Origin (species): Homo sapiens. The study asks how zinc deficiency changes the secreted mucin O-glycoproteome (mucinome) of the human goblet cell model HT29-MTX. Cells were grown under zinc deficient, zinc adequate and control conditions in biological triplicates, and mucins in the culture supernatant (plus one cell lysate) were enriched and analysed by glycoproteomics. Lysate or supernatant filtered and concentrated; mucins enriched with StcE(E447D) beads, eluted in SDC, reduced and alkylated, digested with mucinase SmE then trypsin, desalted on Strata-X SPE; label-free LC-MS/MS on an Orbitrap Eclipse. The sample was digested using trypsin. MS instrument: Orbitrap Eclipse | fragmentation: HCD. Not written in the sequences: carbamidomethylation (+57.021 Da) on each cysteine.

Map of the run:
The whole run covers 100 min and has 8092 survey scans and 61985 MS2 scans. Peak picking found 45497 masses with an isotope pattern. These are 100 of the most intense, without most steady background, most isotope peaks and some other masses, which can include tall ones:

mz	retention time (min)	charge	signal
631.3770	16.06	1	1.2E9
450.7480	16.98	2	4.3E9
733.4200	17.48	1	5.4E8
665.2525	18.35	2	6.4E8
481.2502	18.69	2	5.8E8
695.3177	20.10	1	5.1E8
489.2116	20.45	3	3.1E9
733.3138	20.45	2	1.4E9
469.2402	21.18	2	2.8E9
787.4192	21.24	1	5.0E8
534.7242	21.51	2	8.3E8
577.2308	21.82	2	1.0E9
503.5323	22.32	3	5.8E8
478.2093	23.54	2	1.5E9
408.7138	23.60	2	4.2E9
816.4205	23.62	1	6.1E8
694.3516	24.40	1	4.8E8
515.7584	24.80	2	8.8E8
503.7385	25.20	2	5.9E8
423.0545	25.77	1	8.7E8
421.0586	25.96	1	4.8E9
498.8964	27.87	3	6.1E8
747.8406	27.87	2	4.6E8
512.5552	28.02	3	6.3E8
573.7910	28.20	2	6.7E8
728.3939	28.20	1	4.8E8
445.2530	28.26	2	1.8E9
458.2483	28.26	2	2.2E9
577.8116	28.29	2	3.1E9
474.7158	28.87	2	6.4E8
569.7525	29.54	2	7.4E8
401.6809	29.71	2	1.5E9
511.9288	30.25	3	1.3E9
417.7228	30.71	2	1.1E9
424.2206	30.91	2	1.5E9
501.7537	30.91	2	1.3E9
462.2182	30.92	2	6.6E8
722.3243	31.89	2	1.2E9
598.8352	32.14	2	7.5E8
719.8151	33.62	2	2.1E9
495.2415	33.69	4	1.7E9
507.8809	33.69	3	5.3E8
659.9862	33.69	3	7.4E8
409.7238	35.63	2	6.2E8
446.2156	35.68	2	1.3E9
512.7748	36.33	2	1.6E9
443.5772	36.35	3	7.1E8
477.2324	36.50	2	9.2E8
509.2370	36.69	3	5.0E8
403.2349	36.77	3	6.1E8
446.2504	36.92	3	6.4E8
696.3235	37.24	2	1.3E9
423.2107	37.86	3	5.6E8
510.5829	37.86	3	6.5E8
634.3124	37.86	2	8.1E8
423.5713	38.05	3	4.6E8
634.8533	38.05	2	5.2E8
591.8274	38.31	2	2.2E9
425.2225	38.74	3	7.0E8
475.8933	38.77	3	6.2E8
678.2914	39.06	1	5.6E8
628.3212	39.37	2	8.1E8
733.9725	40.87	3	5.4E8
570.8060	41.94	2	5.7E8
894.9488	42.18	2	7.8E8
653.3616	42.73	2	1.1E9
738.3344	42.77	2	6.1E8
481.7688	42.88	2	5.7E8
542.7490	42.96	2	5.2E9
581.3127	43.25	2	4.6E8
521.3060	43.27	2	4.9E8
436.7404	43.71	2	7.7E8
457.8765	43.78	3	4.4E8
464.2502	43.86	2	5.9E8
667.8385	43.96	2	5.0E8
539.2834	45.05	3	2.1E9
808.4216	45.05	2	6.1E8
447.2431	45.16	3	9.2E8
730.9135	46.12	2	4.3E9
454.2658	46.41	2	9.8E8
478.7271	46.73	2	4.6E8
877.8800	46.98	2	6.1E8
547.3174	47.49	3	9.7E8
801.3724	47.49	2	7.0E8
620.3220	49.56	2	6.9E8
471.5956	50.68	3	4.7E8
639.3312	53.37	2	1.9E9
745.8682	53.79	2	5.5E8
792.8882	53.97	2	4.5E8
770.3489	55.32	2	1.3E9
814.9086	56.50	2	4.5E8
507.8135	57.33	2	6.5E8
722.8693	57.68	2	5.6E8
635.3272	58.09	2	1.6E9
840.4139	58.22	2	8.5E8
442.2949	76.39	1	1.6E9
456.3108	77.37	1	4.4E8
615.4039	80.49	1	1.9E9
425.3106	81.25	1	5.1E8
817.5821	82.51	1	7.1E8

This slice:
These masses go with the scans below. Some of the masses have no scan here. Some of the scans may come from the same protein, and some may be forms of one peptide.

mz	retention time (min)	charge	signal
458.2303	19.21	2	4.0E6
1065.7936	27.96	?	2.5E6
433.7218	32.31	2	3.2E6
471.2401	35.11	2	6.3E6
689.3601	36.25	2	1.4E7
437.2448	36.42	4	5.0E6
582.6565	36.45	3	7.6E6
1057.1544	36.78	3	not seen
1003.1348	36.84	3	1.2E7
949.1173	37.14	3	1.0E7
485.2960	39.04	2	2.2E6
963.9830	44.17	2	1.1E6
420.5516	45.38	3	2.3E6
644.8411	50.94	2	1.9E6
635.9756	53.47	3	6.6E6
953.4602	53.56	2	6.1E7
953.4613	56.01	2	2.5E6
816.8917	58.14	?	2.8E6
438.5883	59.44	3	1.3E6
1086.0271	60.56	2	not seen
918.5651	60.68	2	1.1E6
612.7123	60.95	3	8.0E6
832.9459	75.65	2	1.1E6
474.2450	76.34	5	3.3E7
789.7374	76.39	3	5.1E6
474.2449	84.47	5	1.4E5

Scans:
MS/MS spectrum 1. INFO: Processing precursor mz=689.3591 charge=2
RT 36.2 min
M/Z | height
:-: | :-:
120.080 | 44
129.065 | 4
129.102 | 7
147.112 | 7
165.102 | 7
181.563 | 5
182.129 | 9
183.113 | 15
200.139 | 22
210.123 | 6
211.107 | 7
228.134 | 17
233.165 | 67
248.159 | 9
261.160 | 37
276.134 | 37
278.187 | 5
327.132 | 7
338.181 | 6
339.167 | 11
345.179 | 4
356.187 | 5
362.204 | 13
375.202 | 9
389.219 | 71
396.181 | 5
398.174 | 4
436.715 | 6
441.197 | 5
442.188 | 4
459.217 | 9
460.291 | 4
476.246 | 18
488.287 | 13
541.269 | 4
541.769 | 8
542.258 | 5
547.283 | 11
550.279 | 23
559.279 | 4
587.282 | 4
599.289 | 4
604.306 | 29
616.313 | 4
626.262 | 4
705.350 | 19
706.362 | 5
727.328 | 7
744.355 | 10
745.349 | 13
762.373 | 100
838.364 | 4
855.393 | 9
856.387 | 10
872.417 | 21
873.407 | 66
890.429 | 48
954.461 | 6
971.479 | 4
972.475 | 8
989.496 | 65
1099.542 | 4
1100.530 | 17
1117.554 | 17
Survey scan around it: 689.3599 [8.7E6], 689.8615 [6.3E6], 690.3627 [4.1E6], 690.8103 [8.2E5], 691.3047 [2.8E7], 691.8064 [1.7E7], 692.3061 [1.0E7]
Labelled peaks:
ion	m/z
y1 +K	147.112
y2 +T	248.159
y3 +N	362.204
y4 +N	476.246
y5 +A	547.283
y6 +G	604.306
y7 +T	705.350
y8 +G	762.373
y9 +Q	890.429
y10 +V	989.496
y11 +Q	1117.554
y11 2+	559.279
b2 +LF	261.160
b3 +Q	389.219
b4 +V	488.287
y1-H2O	129.102
y3-NH3	345.179
y4-NH3	459.217
y6-NH3	587.282
y8-H2O	744.355
y8-NH3	745.349
y9-H2O	872.417
y9-NH3	873.407
y9-H2O 2+	436.715
y10-H2O	971.479
y10-NH3	972.475
y11-H2O	1099.542
y11-NH3	1100.530
y11-H2O 2+	550.279
a2	233.165
a4	460.291
GA internal	129.065
QV-CO internal	200.139
QV internal	228.134
FQ internal	276.134
FQV internal	375.202
immonium F	120.080
Proposed peptide: LFQVQGTGANNTK 99%
Source protein: Villin-1 (VIL1, P09327)

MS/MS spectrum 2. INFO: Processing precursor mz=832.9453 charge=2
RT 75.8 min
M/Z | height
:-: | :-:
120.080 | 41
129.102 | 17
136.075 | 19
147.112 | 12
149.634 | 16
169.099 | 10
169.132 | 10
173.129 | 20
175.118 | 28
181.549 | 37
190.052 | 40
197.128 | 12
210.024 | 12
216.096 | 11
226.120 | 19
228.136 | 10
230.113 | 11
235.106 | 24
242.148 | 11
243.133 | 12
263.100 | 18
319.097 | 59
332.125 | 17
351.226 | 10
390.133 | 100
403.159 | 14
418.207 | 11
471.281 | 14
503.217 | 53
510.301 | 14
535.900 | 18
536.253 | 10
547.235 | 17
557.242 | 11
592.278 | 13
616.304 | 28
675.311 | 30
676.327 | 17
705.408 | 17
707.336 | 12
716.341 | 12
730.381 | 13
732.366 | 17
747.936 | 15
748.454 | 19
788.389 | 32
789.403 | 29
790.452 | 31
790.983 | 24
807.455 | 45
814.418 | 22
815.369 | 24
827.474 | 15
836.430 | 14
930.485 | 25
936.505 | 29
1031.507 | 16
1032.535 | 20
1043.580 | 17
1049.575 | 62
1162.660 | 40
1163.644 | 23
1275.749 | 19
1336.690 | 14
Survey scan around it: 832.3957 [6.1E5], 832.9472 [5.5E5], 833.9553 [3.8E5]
Labelled peaks:
ion	m/z
y1 +K	147.112
y4 +YTV	510.301
y7 +PSL	807.455
y8 +E	936.505
y9 +L	1049.575
y10 +I	1162.660
y11 +L	1275.749
b1 +(ac)-M(ox)	190.052
b2 +E	319.097
b3 +A	390.133
b4 +L	503.217
b5 +I	616.304
y1-H2O	129.102
immonium Y	136.075
Proposed peptide: (ac)-M(ox)EALILEPSLYTVK 99%
Source protein: Coatomer subunit zeta-1 (COPZ1, P61923)

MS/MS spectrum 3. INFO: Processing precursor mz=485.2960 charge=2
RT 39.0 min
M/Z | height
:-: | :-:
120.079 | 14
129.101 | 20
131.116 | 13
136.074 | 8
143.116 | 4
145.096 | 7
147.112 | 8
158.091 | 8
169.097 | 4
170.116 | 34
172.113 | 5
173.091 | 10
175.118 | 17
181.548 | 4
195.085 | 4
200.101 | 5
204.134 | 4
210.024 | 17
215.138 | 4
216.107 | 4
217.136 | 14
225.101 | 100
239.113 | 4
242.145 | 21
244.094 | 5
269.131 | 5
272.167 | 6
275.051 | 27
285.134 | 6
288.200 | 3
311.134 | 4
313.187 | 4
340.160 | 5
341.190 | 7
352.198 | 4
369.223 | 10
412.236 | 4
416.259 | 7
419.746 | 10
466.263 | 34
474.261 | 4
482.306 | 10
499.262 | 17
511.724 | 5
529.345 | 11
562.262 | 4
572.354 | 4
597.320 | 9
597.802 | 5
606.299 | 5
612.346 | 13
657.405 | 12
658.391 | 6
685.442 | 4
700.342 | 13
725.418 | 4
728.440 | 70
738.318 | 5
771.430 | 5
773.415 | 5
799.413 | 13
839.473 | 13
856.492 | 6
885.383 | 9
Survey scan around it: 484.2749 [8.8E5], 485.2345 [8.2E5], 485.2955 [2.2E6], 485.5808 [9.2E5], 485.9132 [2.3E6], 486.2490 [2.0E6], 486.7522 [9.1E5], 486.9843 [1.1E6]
Labelled peaks:
ion	m/z
y1 +R	175.118
y2 +I	288.200
y3 +Q	416.259
y4 +I	529.345
y5 +Q	657.405
y6 +A	728.440
y7 +Q	856.492
b3 +LQA	313.187
y1-NH3	158.091
y7-NH3	839.473
Proposed peptide: LQAQIQIR 99%
Source protein: Macrosialin (CD68, P34810)

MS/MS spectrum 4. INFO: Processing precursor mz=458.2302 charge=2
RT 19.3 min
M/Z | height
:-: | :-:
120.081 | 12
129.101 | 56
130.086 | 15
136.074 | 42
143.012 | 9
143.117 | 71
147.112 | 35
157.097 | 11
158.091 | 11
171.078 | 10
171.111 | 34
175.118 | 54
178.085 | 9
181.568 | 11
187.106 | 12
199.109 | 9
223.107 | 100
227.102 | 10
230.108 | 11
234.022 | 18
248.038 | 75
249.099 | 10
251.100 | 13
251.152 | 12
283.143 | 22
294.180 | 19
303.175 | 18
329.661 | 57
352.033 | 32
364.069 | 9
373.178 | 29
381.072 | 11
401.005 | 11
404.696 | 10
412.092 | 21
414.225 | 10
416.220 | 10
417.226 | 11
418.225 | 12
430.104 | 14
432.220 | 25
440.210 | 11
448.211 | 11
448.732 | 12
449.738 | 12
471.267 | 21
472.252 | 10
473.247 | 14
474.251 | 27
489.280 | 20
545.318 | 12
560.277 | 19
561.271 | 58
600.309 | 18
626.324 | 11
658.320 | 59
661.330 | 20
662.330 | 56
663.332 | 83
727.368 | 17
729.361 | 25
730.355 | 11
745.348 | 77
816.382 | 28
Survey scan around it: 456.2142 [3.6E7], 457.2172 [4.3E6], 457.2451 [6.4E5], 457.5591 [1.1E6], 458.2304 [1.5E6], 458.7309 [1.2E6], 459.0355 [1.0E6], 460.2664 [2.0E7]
Labelled peaks:
ion	m/z
y1 +R	175.118
y3 +GA	303.175
y4 +E	432.220
y5 +E	561.271
y6 +P	658.320
y6 2+	329.661
y7 +S	745.348
y7 2+	373.178
b2 +AV	171.111
y1-NH3	158.091
a2	143.117
Proposed peptide: AVSPEEGAR 99%
Source protein: Epidermal growth factor receptor kinase substrate 8-like protein 1 (EPS8L1, Q8TE68)

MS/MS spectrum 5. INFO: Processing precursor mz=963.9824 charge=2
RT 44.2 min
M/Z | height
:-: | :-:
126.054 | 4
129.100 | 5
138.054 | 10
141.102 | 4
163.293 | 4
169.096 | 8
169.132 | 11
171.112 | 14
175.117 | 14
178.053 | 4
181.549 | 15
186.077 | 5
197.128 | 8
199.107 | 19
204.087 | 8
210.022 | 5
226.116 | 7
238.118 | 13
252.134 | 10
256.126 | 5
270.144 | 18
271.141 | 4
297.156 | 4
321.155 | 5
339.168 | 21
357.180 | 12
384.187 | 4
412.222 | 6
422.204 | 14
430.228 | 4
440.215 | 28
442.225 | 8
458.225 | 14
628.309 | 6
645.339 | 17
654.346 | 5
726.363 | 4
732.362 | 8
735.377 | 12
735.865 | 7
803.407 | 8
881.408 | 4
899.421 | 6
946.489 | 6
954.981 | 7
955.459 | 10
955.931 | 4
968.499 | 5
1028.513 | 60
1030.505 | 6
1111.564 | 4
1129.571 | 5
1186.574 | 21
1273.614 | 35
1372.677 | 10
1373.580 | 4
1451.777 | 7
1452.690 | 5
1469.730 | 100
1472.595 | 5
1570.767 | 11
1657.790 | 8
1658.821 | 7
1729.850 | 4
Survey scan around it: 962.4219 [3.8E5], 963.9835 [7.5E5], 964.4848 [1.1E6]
Labelled peaks:
ion	m/z
y1 +R	175.117
y5	645.339
y6 +S	732.362
y7 +A	803.407
y9 +PQ	1028.513
y10 +T	1129.571
y11 +G	1186.574
y12 +S	1273.614
y13 +V	1372.677
y14 +P	1469.730
y14 2+	735.377
y15 +T	1570.767
y16 +S	1657.790
b2 +TP	199.107
b3 +A	270.144
b4 +S	357.180
b5 +T	458.225
b7 +PV	654.346
y5-NH3	628.309
y10-H2O	1111.564
y14-NH3	1452.690
y14-H2O 2+	726.363
b3-H2O	252.134
b4-H2O	339.168
b5-H2O	440.215
a2	171.112
a5	430.228
p-H2O 2+	954.981
p-NH3 2+	955.459
PA-CO internal	141.102
PA internal	169.096
PV-CO internal	169.132
PV internal	197.128
PQ internal	226.116
PAS-H2O internal	238.118
PAS internal	256.126
PQA internal	297.156
GTPQ internal	384.187
PVSGT internal	442.225
Proposed peptide: TPASTPVSGTPQASPMIER 99%
Source protein: BAR/IMD domain-containing adapter protein 2-like 1 (BAIAP2L1, Q9UHR4)

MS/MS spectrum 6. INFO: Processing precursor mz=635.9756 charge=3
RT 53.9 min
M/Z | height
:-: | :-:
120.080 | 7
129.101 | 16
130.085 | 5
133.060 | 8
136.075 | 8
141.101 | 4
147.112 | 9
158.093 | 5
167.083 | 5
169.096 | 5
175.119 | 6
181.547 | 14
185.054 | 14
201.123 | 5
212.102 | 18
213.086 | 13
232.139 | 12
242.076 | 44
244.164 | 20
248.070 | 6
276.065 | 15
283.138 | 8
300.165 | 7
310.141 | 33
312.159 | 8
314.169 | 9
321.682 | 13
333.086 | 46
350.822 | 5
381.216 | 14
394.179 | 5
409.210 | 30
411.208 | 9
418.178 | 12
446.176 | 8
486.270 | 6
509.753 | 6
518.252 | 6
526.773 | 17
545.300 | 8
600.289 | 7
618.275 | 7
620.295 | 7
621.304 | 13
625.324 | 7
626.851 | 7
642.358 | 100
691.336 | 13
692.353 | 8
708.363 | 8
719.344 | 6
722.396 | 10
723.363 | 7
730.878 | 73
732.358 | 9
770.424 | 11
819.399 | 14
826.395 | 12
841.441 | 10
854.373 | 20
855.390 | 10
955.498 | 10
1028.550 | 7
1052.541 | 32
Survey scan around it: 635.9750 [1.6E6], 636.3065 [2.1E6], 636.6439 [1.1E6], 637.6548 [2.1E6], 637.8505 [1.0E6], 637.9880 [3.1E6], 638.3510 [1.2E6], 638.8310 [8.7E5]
Labelled peaks:
ion	m/z
y1 +R	175.119
y2 +G	232.139
y5 +ALE	545.300
y6 +P	642.358
y6 2+	321.682
y7 +Q	770.424
y8 +A	841.441
y9 +N	955.498
y10 +P	1052.541
y10 2+	526.773
y14 2+	730.878
b2 +DC	276.065
b3 +G	333.086
b4 +L	446.176
b8	854.373
y1-NH3	158.093
y6-NH3	625.324
a2	248.070
a4	418.178
PA-CO internal	141.101
PA internal	169.096
PN internal	212.102
PD internal	213.086
PNA internal	283.138
PPD internal	310.141
ALE internal	314.169
PPDV internal	409.210
Proposed peptide: DCGLPPDVPNAQPALEGR 99%
Source protein: Complement decay-accelerating factor (CD55, P08174)

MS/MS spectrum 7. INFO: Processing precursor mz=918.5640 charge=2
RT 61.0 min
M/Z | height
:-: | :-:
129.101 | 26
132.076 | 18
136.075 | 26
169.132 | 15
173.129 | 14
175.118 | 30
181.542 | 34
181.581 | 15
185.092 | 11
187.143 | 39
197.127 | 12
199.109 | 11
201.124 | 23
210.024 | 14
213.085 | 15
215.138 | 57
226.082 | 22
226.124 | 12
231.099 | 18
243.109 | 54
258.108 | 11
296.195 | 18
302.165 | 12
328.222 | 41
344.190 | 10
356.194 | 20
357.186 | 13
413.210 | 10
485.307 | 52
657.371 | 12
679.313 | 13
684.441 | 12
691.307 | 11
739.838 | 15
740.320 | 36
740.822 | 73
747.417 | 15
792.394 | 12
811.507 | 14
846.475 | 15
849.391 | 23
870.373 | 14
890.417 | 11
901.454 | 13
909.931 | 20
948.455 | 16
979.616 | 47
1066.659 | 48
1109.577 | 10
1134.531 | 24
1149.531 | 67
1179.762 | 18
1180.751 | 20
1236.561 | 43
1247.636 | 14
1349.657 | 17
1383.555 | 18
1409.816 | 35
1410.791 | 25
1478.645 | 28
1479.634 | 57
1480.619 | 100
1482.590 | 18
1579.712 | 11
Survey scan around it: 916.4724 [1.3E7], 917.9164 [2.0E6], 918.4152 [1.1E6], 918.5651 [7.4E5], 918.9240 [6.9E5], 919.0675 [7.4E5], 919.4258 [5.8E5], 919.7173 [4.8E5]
Labelled peaks:
ion	m/z
y4	485.307
y6 +AK	684.441
y9 +PVV	979.616
y10 +S	1066.659
y11 +L	1179.762
y13 +TE	1409.816
y15 2+ +IV	811.507
b2 +TI	215.138
b3 +I	328.222
b6 +VTE	657.371
y1-H2O	129.101
b2-H2O	197.127
a2	187.143
PVV internal	296.195
Proposed peptide: TIIVTELSPVVAKPQIK 99%
Source protein: Cell adhesion molecule CEACAM1 (CEACAM1, P13688)

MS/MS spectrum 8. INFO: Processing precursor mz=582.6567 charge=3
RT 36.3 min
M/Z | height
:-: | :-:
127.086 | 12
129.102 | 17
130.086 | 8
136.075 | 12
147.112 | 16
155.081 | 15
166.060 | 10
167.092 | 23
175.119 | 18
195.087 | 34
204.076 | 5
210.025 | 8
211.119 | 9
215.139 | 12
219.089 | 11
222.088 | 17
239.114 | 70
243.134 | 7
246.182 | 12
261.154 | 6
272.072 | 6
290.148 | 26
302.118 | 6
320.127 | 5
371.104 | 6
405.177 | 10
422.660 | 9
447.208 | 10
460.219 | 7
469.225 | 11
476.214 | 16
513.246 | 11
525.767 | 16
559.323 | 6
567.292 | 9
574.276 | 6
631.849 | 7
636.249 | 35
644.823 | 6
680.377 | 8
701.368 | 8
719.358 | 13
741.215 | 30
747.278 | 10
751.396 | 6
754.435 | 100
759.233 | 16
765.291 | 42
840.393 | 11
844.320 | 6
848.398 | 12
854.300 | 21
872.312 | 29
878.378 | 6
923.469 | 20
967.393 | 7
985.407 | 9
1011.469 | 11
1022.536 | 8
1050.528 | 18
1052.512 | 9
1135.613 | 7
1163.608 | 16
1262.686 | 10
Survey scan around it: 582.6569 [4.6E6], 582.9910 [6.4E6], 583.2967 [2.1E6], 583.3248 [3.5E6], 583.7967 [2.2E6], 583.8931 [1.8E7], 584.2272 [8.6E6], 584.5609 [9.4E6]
Labelled peaks:
ion	m/z
y1 +K	147.112
y2 +V	246.182
y14 2+	754.435
b2 +TH	239.114
b8	848.398
b12 2+	644.823
b13 2+ +I	701.368
y1-H2O	129.102
y1-NH3	130.086
a2	211.119
PSGRD internal	513.246
Proposed peptide: THPSGRDPETPIIVVK 90%
Source protein: Villin-1 (VIL1, P09327)

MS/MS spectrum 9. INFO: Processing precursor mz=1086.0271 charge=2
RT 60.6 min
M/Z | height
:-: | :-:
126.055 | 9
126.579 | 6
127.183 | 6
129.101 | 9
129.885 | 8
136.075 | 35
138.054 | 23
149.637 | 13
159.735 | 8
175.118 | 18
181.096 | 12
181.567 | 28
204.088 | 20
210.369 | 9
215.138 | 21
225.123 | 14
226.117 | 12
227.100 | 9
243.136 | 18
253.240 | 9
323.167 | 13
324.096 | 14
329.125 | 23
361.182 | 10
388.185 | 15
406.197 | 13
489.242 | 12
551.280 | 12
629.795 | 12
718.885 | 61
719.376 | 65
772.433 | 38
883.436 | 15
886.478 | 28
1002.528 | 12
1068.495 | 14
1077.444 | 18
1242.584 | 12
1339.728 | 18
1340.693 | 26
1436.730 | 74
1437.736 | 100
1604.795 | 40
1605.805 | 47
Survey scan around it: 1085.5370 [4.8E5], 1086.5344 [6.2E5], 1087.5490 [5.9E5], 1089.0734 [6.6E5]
Labelled peaks:
ion	m/z
y1 +R	175.118
y3 +GE	361.182
y4 +Q	489.242
y7 +GII	772.433
y8 +N	886.478
y12	1340.693
y13 +P	1437.736
y13 2+	719.376
y15 +PA	1605.805
y16 2+ +C	883.436
b2 +EI	243.136
b3 +Y	406.197
b2-H2O	225.123
b3-H2O	388.185
a2	215.138
immonium Y	136.075
Proposed peptide: EIYCPAPPQ(deam)IDNGIIQGER 55%; EIYCPAPPQIDN(deam)GIIQGER 40%
Source protein: Complement decay-accelerating factor (CD55, P08174)

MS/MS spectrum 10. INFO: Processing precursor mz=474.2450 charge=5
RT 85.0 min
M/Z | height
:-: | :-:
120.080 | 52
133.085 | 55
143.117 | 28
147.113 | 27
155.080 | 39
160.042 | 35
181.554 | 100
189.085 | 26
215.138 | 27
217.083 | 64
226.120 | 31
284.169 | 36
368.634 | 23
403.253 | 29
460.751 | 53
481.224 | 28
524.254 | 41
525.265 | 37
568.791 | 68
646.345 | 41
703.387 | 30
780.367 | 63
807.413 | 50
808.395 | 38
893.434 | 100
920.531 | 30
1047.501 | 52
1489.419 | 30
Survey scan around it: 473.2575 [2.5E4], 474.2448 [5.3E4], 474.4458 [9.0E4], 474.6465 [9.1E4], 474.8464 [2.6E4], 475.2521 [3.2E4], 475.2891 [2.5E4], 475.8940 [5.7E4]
Labelled peaks:
ion	m/z
y1 +K	147.113
y2 +H	284.169
y7	807.413
y8 2+ +L	460.751
y9 2+ +E	525.265
y10 2+ +S	568.791
b7	780.367
b8 +L	893.434
b10 +PG	1047.501
b10 2+	524.254
a2	143.117
PG internal	155.080
SE-CO internal	189.085
SE internal	217.083
PGA internal	226.120
Proposed peptide: AVEHLDDLPGALSELSDLHAHK 90%
Source protein: Hemoglobin subunit alpha (HBA, P01966, Bos taurus) (or a close relative), a common contaminant

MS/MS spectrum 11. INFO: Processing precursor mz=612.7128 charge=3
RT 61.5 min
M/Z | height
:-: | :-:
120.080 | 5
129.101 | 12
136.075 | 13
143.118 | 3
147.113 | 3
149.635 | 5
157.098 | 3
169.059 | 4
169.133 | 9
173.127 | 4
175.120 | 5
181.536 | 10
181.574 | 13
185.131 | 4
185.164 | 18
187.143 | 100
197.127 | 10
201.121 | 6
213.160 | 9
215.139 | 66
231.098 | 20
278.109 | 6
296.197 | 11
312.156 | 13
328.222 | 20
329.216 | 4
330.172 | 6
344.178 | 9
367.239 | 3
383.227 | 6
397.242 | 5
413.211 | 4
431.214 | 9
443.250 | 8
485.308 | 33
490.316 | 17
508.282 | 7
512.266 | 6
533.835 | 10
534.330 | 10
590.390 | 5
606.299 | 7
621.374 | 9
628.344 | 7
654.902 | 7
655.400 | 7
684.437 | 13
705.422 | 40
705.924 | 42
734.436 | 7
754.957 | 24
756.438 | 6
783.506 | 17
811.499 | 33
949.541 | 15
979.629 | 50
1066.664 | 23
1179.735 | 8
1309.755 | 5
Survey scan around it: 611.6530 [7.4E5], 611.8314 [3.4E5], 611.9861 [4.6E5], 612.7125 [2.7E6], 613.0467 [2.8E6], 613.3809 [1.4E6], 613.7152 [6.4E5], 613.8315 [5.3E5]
Same neutral mass as scan 7, in a different charge state and at about the same time. Shared peaks include that scan's b2, b3, y4, y6, y9, y10 and y15 2+.
Labelled peaks:
ion	m/z
y1 +K	147.113
y4 +PQI	485.308
y6 +AK	684.437
y7 +V	783.506
y9 +PV	979.629
y9 2+	490.316
y10 +S	1066.664
y10 2+	533.835
y11 +L	1179.735
y12 2+ +E	654.902
y13 2+ +T	705.422
y14 2+ +V	754.957
y15 2+ +I	811.499
b2 +TI	215.139
b3 +I	328.222
y1-H2O	129.101
b2-H2O	197.127
a2	187.143
VT-CO internal	173.127
IV-CO internal	185.164
VT internal	201.121
IV internal	213.160
TE internal	231.098
PVV internal	296.197
SPVV internal	383.227
LSPV internal	397.242
TELS internal	431.214
IVTE internal	443.250
y12 2+ isotope	655.400
y13 2+ isotope	705.924
Proposed peptide: TIIVTELSPVVAKPQIK 99%
Source protein: Cell adhesion molecule CEACAM1 (CEACAM1, P13688)

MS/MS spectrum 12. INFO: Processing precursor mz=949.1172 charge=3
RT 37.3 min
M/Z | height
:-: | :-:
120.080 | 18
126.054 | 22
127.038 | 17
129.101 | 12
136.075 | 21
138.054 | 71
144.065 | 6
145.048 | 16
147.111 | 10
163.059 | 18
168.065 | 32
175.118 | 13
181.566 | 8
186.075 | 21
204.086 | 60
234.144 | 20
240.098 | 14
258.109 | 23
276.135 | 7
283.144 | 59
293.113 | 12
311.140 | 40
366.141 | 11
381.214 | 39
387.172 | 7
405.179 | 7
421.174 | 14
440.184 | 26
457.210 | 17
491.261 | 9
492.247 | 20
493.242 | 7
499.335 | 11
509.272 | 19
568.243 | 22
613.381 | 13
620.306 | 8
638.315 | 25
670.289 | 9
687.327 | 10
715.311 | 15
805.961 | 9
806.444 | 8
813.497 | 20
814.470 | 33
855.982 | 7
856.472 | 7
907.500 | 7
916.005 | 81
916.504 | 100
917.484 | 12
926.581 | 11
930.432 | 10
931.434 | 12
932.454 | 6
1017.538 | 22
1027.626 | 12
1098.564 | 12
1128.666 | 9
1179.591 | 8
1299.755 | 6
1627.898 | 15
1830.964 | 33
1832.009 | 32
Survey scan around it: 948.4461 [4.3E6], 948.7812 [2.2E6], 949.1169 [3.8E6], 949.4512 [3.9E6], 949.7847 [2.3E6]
Labelled peaks:
ion	m/z
y1 +R	175.118
y4 +PVK	499.335
y5 +N	613.381
y7 +SI	813.497
y8 +L	926.581
y9 +T	1027.626
y10 +T	1128.666
y12 +GN	1299.755
HexNAc fragment	138.054
HexNAc fragment	144.065
HexNAc-2H2O	168.065
HexNAc-H2O	186.075
HexNAc	204.086
HexHexNAc	366.141
Y0 2+	814.470
Y1 2+	916.005
Y2 2+	1017.538
Y3 2+	1098.564
Y4 2+	1179.591
Y0	1627.898
Y1	1830.964
Y1 2+ isotope	916.504
Proposed peptide: LSQGN(HexNAc2Hex5)TTLSINPVKR via the M+1 peak 90%
Source protein: Cell adhesion molecule CEACAM1 (CEACAM1, P13688)

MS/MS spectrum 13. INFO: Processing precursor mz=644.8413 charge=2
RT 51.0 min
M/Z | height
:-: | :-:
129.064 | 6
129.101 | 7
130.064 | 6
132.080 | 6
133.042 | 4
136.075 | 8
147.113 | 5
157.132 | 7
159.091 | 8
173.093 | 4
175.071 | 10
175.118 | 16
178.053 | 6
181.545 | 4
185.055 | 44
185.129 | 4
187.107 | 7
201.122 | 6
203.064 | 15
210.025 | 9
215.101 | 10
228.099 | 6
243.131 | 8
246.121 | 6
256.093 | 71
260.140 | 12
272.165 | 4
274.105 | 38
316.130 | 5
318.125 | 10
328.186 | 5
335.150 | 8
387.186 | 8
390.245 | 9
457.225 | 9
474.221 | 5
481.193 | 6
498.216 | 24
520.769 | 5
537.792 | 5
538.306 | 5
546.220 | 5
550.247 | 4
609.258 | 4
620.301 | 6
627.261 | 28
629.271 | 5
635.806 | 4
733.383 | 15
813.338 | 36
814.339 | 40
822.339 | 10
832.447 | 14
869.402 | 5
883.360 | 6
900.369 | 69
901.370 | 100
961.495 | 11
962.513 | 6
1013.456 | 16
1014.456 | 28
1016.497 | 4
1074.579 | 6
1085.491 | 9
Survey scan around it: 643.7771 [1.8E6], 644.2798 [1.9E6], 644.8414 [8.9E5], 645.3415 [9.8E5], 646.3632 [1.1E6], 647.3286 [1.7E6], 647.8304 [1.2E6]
Labelled peaks:
ion	m/z
y1 +K	147.113
y3 +SR	390.245
y5 +DD	620.301
y6 +L	733.383
y7 +V	832.447
y8 +E	961.495
y9 +L	1074.579
y9 2+	537.792
b2 +DV	215.101
b3 +L	328.186
b4 +E	457.225
y1-H2O	129.101
a2	187.107
Proposed peptide: DVLEVLDDSRK 90%
Source protein: Epidermal growth factor receptor kinase substrate 8-like protein 1 (EPS8L1, Q8TE68)
Probably mixed in: DSALSWEYCR (2+), giving y1 175.118, b2 203.064, y2 335.150, b4 387.186, b5 474.221, y5 813.338, y6 900.369

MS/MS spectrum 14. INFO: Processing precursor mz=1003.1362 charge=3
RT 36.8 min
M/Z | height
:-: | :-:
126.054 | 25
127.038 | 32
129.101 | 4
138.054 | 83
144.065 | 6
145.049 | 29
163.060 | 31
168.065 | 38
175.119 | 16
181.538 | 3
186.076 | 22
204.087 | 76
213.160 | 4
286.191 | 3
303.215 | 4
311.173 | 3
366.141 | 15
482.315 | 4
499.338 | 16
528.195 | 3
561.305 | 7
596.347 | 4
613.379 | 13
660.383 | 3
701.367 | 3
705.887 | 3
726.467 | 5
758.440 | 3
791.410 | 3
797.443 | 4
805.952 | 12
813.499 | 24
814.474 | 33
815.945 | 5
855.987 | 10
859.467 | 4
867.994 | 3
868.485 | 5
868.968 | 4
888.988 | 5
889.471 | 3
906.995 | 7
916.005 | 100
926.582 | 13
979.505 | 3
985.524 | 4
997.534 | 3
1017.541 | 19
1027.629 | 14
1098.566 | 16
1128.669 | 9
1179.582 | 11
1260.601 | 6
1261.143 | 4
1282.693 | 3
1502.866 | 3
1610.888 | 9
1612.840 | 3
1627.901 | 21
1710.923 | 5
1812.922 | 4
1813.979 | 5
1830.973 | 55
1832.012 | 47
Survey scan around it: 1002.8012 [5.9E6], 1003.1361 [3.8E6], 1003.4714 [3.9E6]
Labelled peaks:
ion	m/z
y1 +R	175.119
y2 +K	303.215
y4 +PV	499.338
y5 +N	613.379
y6 +I	726.467
y7 +S	813.499
y8 +L	926.582
y9 +T	1027.629
y10 +T	1128.669
y2-NH3	286.191
y4-NH3	482.315
y5-NH3	596.347
y13-NH3 2+	705.887
b3-H2O	311.173
b10-H2O	997.534
HexNAc fragment	138.054
HexNAc fragment	144.065
HexNAc-2H2O	168.065
HexNAc-H2O	186.076
HexNAc	204.087
HexHexNAc	366.141
Hex2HexNAc	528.195
Y0 2+	814.474
Y1 2+	916.005
Y2 2+	1017.541
Y3 2+	1098.566
Y4 2+	1179.582
Y0	1627.901
Proposed peptide: LSQGN(HexNAc2Hex6)TTLSINPVKR via the M+1 peak 90%
Source protein: Cell adhesion molecule CEACAM1 (CEACAM1, P13688)

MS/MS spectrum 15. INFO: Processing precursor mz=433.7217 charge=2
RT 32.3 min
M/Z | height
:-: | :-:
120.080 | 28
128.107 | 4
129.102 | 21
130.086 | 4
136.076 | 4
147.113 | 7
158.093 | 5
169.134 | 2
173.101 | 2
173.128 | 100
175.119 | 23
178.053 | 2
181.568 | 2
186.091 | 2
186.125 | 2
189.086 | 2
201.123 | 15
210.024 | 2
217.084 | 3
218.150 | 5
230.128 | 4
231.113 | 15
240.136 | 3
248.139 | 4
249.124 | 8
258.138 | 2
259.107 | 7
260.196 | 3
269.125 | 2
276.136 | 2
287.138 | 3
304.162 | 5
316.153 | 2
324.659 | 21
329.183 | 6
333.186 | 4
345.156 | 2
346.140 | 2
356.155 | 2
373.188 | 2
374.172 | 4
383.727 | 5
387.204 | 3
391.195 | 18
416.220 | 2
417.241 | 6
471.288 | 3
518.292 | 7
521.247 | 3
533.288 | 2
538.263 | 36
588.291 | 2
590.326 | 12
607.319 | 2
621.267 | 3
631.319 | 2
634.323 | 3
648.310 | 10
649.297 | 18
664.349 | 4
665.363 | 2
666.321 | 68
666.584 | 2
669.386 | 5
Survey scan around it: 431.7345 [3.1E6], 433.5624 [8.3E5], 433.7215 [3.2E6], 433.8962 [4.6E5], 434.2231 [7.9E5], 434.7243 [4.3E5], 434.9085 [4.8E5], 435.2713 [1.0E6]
Labelled peaks:
ion	m/z
y1 +R	175.119
y2 +E	304.162
y3 +S	391.195
y4 +F	538.263
y5 +Q	666.321
b2 +SI	201.123
b3 +Q	329.183
y1-NH3	158.093
y2-NH3	287.138
y3-H2O	373.188
y3-NH3	374.172
y5-H2O	648.310
y5-NH3	649.297
y5-H2O 2+	324.659
a2	173.128
SE-CO internal	189.086
SE internal	217.084
QF-CO internal	248.139
QF internal	276.136
immonium F	120.080
Proposed peptide: SIQFSER 99%
Source protein: Brain-specific serine protease 4 (PRSS22, Q9GZN4)

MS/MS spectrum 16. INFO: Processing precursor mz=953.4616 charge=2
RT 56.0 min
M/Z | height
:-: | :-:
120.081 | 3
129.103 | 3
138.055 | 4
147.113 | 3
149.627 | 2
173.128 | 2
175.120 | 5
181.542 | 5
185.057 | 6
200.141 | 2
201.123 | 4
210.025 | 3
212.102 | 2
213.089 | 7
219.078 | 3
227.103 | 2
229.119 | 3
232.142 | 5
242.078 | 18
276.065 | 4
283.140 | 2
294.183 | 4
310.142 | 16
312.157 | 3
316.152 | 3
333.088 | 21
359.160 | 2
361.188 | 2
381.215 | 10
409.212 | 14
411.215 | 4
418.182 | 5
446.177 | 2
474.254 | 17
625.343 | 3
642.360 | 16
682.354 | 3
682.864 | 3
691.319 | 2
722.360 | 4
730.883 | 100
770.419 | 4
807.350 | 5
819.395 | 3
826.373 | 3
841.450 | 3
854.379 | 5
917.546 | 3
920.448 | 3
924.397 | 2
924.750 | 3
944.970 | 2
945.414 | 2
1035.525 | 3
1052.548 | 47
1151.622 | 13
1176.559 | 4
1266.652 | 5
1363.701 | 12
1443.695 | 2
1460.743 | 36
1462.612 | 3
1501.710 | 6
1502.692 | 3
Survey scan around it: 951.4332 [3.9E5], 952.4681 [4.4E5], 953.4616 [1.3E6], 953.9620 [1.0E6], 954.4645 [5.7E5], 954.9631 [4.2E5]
The same neutral mass as scan 6, at another charge, but 2 min later. Shared peaks include that scan's b8, y1, y2, y6, y7, y8, y10 and y14 2+.
Labelled peaks:
ion	m/z
y1 +R	175.120
y2 +G	232.142
y3 +E	361.188
y6 +PAL	642.360
y7 +Q	770.419
y8 +A	841.450
y10 +PN	1052.548
y11 +V	1151.622
y12 +D	1266.652
y13 +P	1363.701
y13 2+	682.354
y14 +P	1460.743
y14 2+	730.883
b2 +DC	276.065
b3 +G	333.088
b4 +L	446.177
b8	854.379
y10-NH3	1035.525
y14-NH3 2+	722.360
PN internal	212.102
PD internal	213.089
PNA internal	283.140
PPD internal	310.142
PDV internal	312.157
PPDV internal	409.212
Proposed peptide: DCGLPPDVPNAQPALEGR 99%
Source protein: Complement decay-accelerating factor (CD55, P08174)

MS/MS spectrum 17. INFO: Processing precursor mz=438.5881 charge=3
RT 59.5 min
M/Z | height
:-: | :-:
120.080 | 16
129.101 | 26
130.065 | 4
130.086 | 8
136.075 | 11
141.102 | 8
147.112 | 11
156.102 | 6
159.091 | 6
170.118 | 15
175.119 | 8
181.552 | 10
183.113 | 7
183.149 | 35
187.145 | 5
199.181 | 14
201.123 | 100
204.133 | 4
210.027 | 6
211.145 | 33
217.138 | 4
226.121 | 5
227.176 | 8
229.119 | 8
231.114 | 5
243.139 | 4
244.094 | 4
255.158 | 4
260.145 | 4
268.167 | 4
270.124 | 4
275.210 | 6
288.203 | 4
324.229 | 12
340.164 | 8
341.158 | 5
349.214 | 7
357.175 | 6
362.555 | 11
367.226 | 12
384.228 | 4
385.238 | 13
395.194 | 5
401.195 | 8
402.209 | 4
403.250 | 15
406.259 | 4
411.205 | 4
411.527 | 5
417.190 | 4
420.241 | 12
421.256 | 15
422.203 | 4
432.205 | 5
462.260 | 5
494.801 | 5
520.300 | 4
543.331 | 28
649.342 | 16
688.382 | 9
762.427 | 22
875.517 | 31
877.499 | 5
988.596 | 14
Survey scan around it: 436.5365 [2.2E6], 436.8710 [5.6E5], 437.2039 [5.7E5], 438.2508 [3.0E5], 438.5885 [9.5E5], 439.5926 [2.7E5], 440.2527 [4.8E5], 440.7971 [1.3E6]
Labelled peaks:
ion	m/z
y1 +K	147.112
y2 +K	275.210
y3 +M	406.259
y4 +N	520.300
y5 +E	649.342
y6 +I	762.427
y7 +L	875.517
y8 +L	988.596
y8 2+	494.801
y9 2+ +P	543.331
y9 3+	362.555
b2 +DL	229.119
y1-NH3	130.086
b4-H2O	421.256
a2	201.123
LPL internal	324.229
Proposed peptide: DLPLLIENMKK 99%
Source protein: Anterior gradient protein 3 (AGR3, Q8TD06)

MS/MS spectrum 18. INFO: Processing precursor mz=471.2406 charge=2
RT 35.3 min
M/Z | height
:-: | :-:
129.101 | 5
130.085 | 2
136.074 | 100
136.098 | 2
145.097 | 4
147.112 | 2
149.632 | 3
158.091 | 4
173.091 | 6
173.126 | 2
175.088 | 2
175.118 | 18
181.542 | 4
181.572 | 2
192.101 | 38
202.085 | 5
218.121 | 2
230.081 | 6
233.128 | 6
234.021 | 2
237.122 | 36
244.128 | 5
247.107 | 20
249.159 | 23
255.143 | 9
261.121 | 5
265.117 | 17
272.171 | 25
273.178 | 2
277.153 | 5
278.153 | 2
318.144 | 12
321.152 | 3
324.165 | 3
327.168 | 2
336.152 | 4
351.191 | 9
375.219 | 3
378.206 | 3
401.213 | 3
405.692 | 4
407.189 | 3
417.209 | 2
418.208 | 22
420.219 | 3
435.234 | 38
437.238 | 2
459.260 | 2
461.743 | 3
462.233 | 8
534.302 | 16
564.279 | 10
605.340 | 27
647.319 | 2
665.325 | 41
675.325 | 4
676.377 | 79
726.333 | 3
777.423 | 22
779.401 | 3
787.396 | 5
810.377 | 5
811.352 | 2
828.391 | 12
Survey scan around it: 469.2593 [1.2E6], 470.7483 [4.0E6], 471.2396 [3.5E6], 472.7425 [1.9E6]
Labelled peaks:
ion	m/z
y1 +R	175.118
y2 +P	272.171
y3 +E	401.213
y4 +Y	564.279
y5 +T	665.325
y6 +Y	828.391
b2 +LY	277.153
b3 +T	378.206
y1-NH3	158.091
y2-NH3	255.143
y5-H2O	647.319
y5-H2O 2+	324.165
y6-H2O	810.377
y6-NH3	811.352
y6-H2O 2+	405.692
a2	249.159
p-H2O 2+	462.233
immonium Y	136.074
Proposed peptide: LYTYEPR 99%
Source protein: Anterior gradient protein 3 (AGR3, Q8TD06)
Probably mixed in: YTAAVPYR (2+), giving b2 265.117, b3 336.152, b4 407.189, y3 435.234, y4 534.302, y5 605.340, y6 676.377, y7 777.423

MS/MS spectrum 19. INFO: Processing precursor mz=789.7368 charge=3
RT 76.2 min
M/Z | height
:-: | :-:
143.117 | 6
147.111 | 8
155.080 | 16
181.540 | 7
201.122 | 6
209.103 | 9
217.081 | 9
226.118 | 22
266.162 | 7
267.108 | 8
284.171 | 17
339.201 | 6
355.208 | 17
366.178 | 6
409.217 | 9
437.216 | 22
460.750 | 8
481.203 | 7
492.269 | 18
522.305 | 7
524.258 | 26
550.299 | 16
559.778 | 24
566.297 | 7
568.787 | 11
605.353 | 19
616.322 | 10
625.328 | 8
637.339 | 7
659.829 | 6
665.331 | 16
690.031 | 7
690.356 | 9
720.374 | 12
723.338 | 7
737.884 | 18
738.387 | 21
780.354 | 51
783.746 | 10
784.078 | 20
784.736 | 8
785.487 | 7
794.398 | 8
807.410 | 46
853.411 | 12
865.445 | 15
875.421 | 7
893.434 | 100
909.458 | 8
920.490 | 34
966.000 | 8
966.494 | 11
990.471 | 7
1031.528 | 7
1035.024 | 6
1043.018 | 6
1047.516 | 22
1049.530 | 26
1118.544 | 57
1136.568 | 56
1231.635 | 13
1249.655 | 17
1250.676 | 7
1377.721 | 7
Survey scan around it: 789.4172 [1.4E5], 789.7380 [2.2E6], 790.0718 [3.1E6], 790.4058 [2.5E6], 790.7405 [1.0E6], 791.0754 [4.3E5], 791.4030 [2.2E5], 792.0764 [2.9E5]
The same neutral mass as scan 10, at another charge, but 9 min earlier. Recurring here: that scan's b8, b10, b10 2+, y1, y2, y7, y8 2+ and y10 2+.
Labelled peaks:
ion	m/z
y1 +K	147.111
y2 +H	284.171
y3 +A	355.208
y4 +H	492.269
y5 +L	605.353
y6 +D	720.374
y7 +S	807.410
y8 +L	920.490
y8 2+	460.750
y9 +E	1049.530
y10 +S	1136.568
y10 2+	568.787
y11 +L	1249.655
y11 2+	625.328
y13 +GA	1377.721
y14 2+ +P	737.884
y17 2+ +DDL	909.458
y18 2+ +L	966.000
b4	437.216
b5 +L	550.299
b6 +D	665.331
b7 +D	780.354
b8 +L	893.434
b9 +P	990.471
b10 +G	1047.516
b10 2+	524.258
b11 +A	1118.544
b11 2+	559.778
b12 +L	1231.635
b12 2+	616.322
b13 2+ +S	659.829
y2-H2O	266.162
y9-H2O	1031.528
b8-H2O	875.421
a2	143.117
a4	409.217
a5	522.305
a8	865.445
p-H2O 3+	783.746
PG internal	155.080
LS internal	201.122
HA internal	209.103
SE internal	217.081
PGA internal	226.118
EH internal	267.108
LPGA internal	339.201
VEH internal	366.178
HLDD internal	481.203
y14 2+ isotope	738.387
p-H2O 3+ isotope	784.078
y18 2+ isotope	966.494
Proposed peptide: AVEHLDDLPGALSELSDLHAHK 99%
Source protein: Hemoglobin subunit alpha (HBA, P01966, Bos taurus) (or a close relative), a common contaminant

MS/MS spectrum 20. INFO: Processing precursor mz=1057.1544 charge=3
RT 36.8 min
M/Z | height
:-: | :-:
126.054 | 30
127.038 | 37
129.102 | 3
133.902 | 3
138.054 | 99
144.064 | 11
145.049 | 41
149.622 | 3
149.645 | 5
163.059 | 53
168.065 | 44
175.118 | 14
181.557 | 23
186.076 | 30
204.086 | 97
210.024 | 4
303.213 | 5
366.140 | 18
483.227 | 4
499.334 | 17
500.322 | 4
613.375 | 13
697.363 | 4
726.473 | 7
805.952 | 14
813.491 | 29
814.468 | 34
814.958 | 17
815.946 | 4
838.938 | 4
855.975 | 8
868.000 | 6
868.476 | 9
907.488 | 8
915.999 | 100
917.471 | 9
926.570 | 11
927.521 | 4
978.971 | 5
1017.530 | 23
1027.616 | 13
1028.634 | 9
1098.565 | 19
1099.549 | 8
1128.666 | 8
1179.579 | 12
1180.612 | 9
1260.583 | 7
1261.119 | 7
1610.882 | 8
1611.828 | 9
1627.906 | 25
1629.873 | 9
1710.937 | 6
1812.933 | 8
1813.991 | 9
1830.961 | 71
Labelled peaks:
ion	m/z
y1 +R	175.118
y2 +K	303.213
y4 +PV	499.334
y5 +N	613.375
y7 +SI	813.491
y8 +L	926.570
y9 +T	1027.616
y10 +T	1128.666
HexNAc fragment	138.054
HexNAc fragment	144.064
HexNAc-2H2O	168.065
HexNAc-H2O	186.076
HexNAc	204.086
HexHexNAc	366.140
Y1 2+	915.999
Y2 2+	1017.530
Y3 2+	1098.565
Y4 2+	1179.579
Y0	1627.906
Y1	1830.961
Proposed peptide: LSQGN(HexNAc2Hex7)TTLSINPVKR via the M+1 peak 90%
Source protein: Cell adhesion molecule CEACAM1 (CEACAM1, P13688)

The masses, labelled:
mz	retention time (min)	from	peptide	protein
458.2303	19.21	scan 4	AVSPEEGAR	EPS8L1
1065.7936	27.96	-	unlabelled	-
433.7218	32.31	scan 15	SIQFSER	PRSS22
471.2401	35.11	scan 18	LYTYEPR	AGR3
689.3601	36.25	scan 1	LFQVQGTGANNTK	VIL1
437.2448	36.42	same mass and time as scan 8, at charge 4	THPSGRDPETPIIVVK	VIL1
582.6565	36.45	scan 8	THPSGRDPETPIIVVK	VIL1
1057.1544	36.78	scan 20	LSQGN(HexNAc2Hex7)TTLSINPVKR via the M+1 peak	CEACAM1
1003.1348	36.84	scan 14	LSQGN(HexNAc2Hex6)TTLSINPVKR via the M+1 peak	CEACAM1
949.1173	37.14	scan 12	LSQGN(HexNAc2Hex5)TTLSINPVKR via the M+1 peak	CEACAM1
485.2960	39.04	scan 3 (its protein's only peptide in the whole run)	LQAQIQIR	CD68 (rests on one peptide)
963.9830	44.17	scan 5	TPASTPVSGTPQASPMIER	BAIAP2L1
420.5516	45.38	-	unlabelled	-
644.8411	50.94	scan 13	DVLEVLDDSRK	EPS8L1
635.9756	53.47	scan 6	DCGLPPDVPNAQPALEGR	CD55
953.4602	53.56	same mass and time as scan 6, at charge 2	DCGLPPDVPNAQPALEGR	CD55
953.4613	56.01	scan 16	DCGLPPDVPNAQPALEGR	CD55
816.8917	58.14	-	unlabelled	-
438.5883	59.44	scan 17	DLPLLIENMKK	AGR3
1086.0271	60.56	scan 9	EIYCPAPPQ(deam)IDNGIIQGER (site uncertain)	CD55
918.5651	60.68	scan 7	TIIVTELSPVVAKPQIK	CEACAM1
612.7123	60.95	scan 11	TIIVTELSPVVAKPQIK	CEACAM1
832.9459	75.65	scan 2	(ac)-M(ox)EALILEPSLYTVK	COPZ1
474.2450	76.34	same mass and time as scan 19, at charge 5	AVEHLDDLPGALSELSDLHAHK	HBA of Bos taurus (or a close relative), a contaminant
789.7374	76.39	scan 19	AVEHLDDLPGALSELSDLHAHK	HBA of Bos taurus (or a close relative), a contaminant
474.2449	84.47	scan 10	AVEHLDDLPGALSELSDLHAHK	HBA of Bos taurus (or a close relative), a contaminant

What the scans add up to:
- Scans 1 and 8: 2 peptides of Villin-1 (VIL1, P09327). These scans cover residues 517-529 and 684-699 of its 827 residues.
- Scans 4 and 13: 2 peptides of Epidermal growth factor receptor kinase substrate 8-like protein 1 (EPS8L1, Q8TE68). These scans cover residues 503-513 and 674-682 of its 723 residues.
- Scans 6, 9 and 16: 2 peptides of Complement decay-accelerating factor (CD55, P08174). These scans cover residues 35-52 and 222-240 of its 381 residues.
- Scans 7, 11, 12, 14 and 20: 2 peptides of Cell adhesion molecule CEACAM1 (CEACAM1, P13688). These scans cover residues 315-331 and 374-388 of its 526 residues.
- Scans 17 and 18: 2 peptides of Anterior gradient protein 3 (AGR3, Q8TD06). These scans cover residues 140-157 of its 166 residues.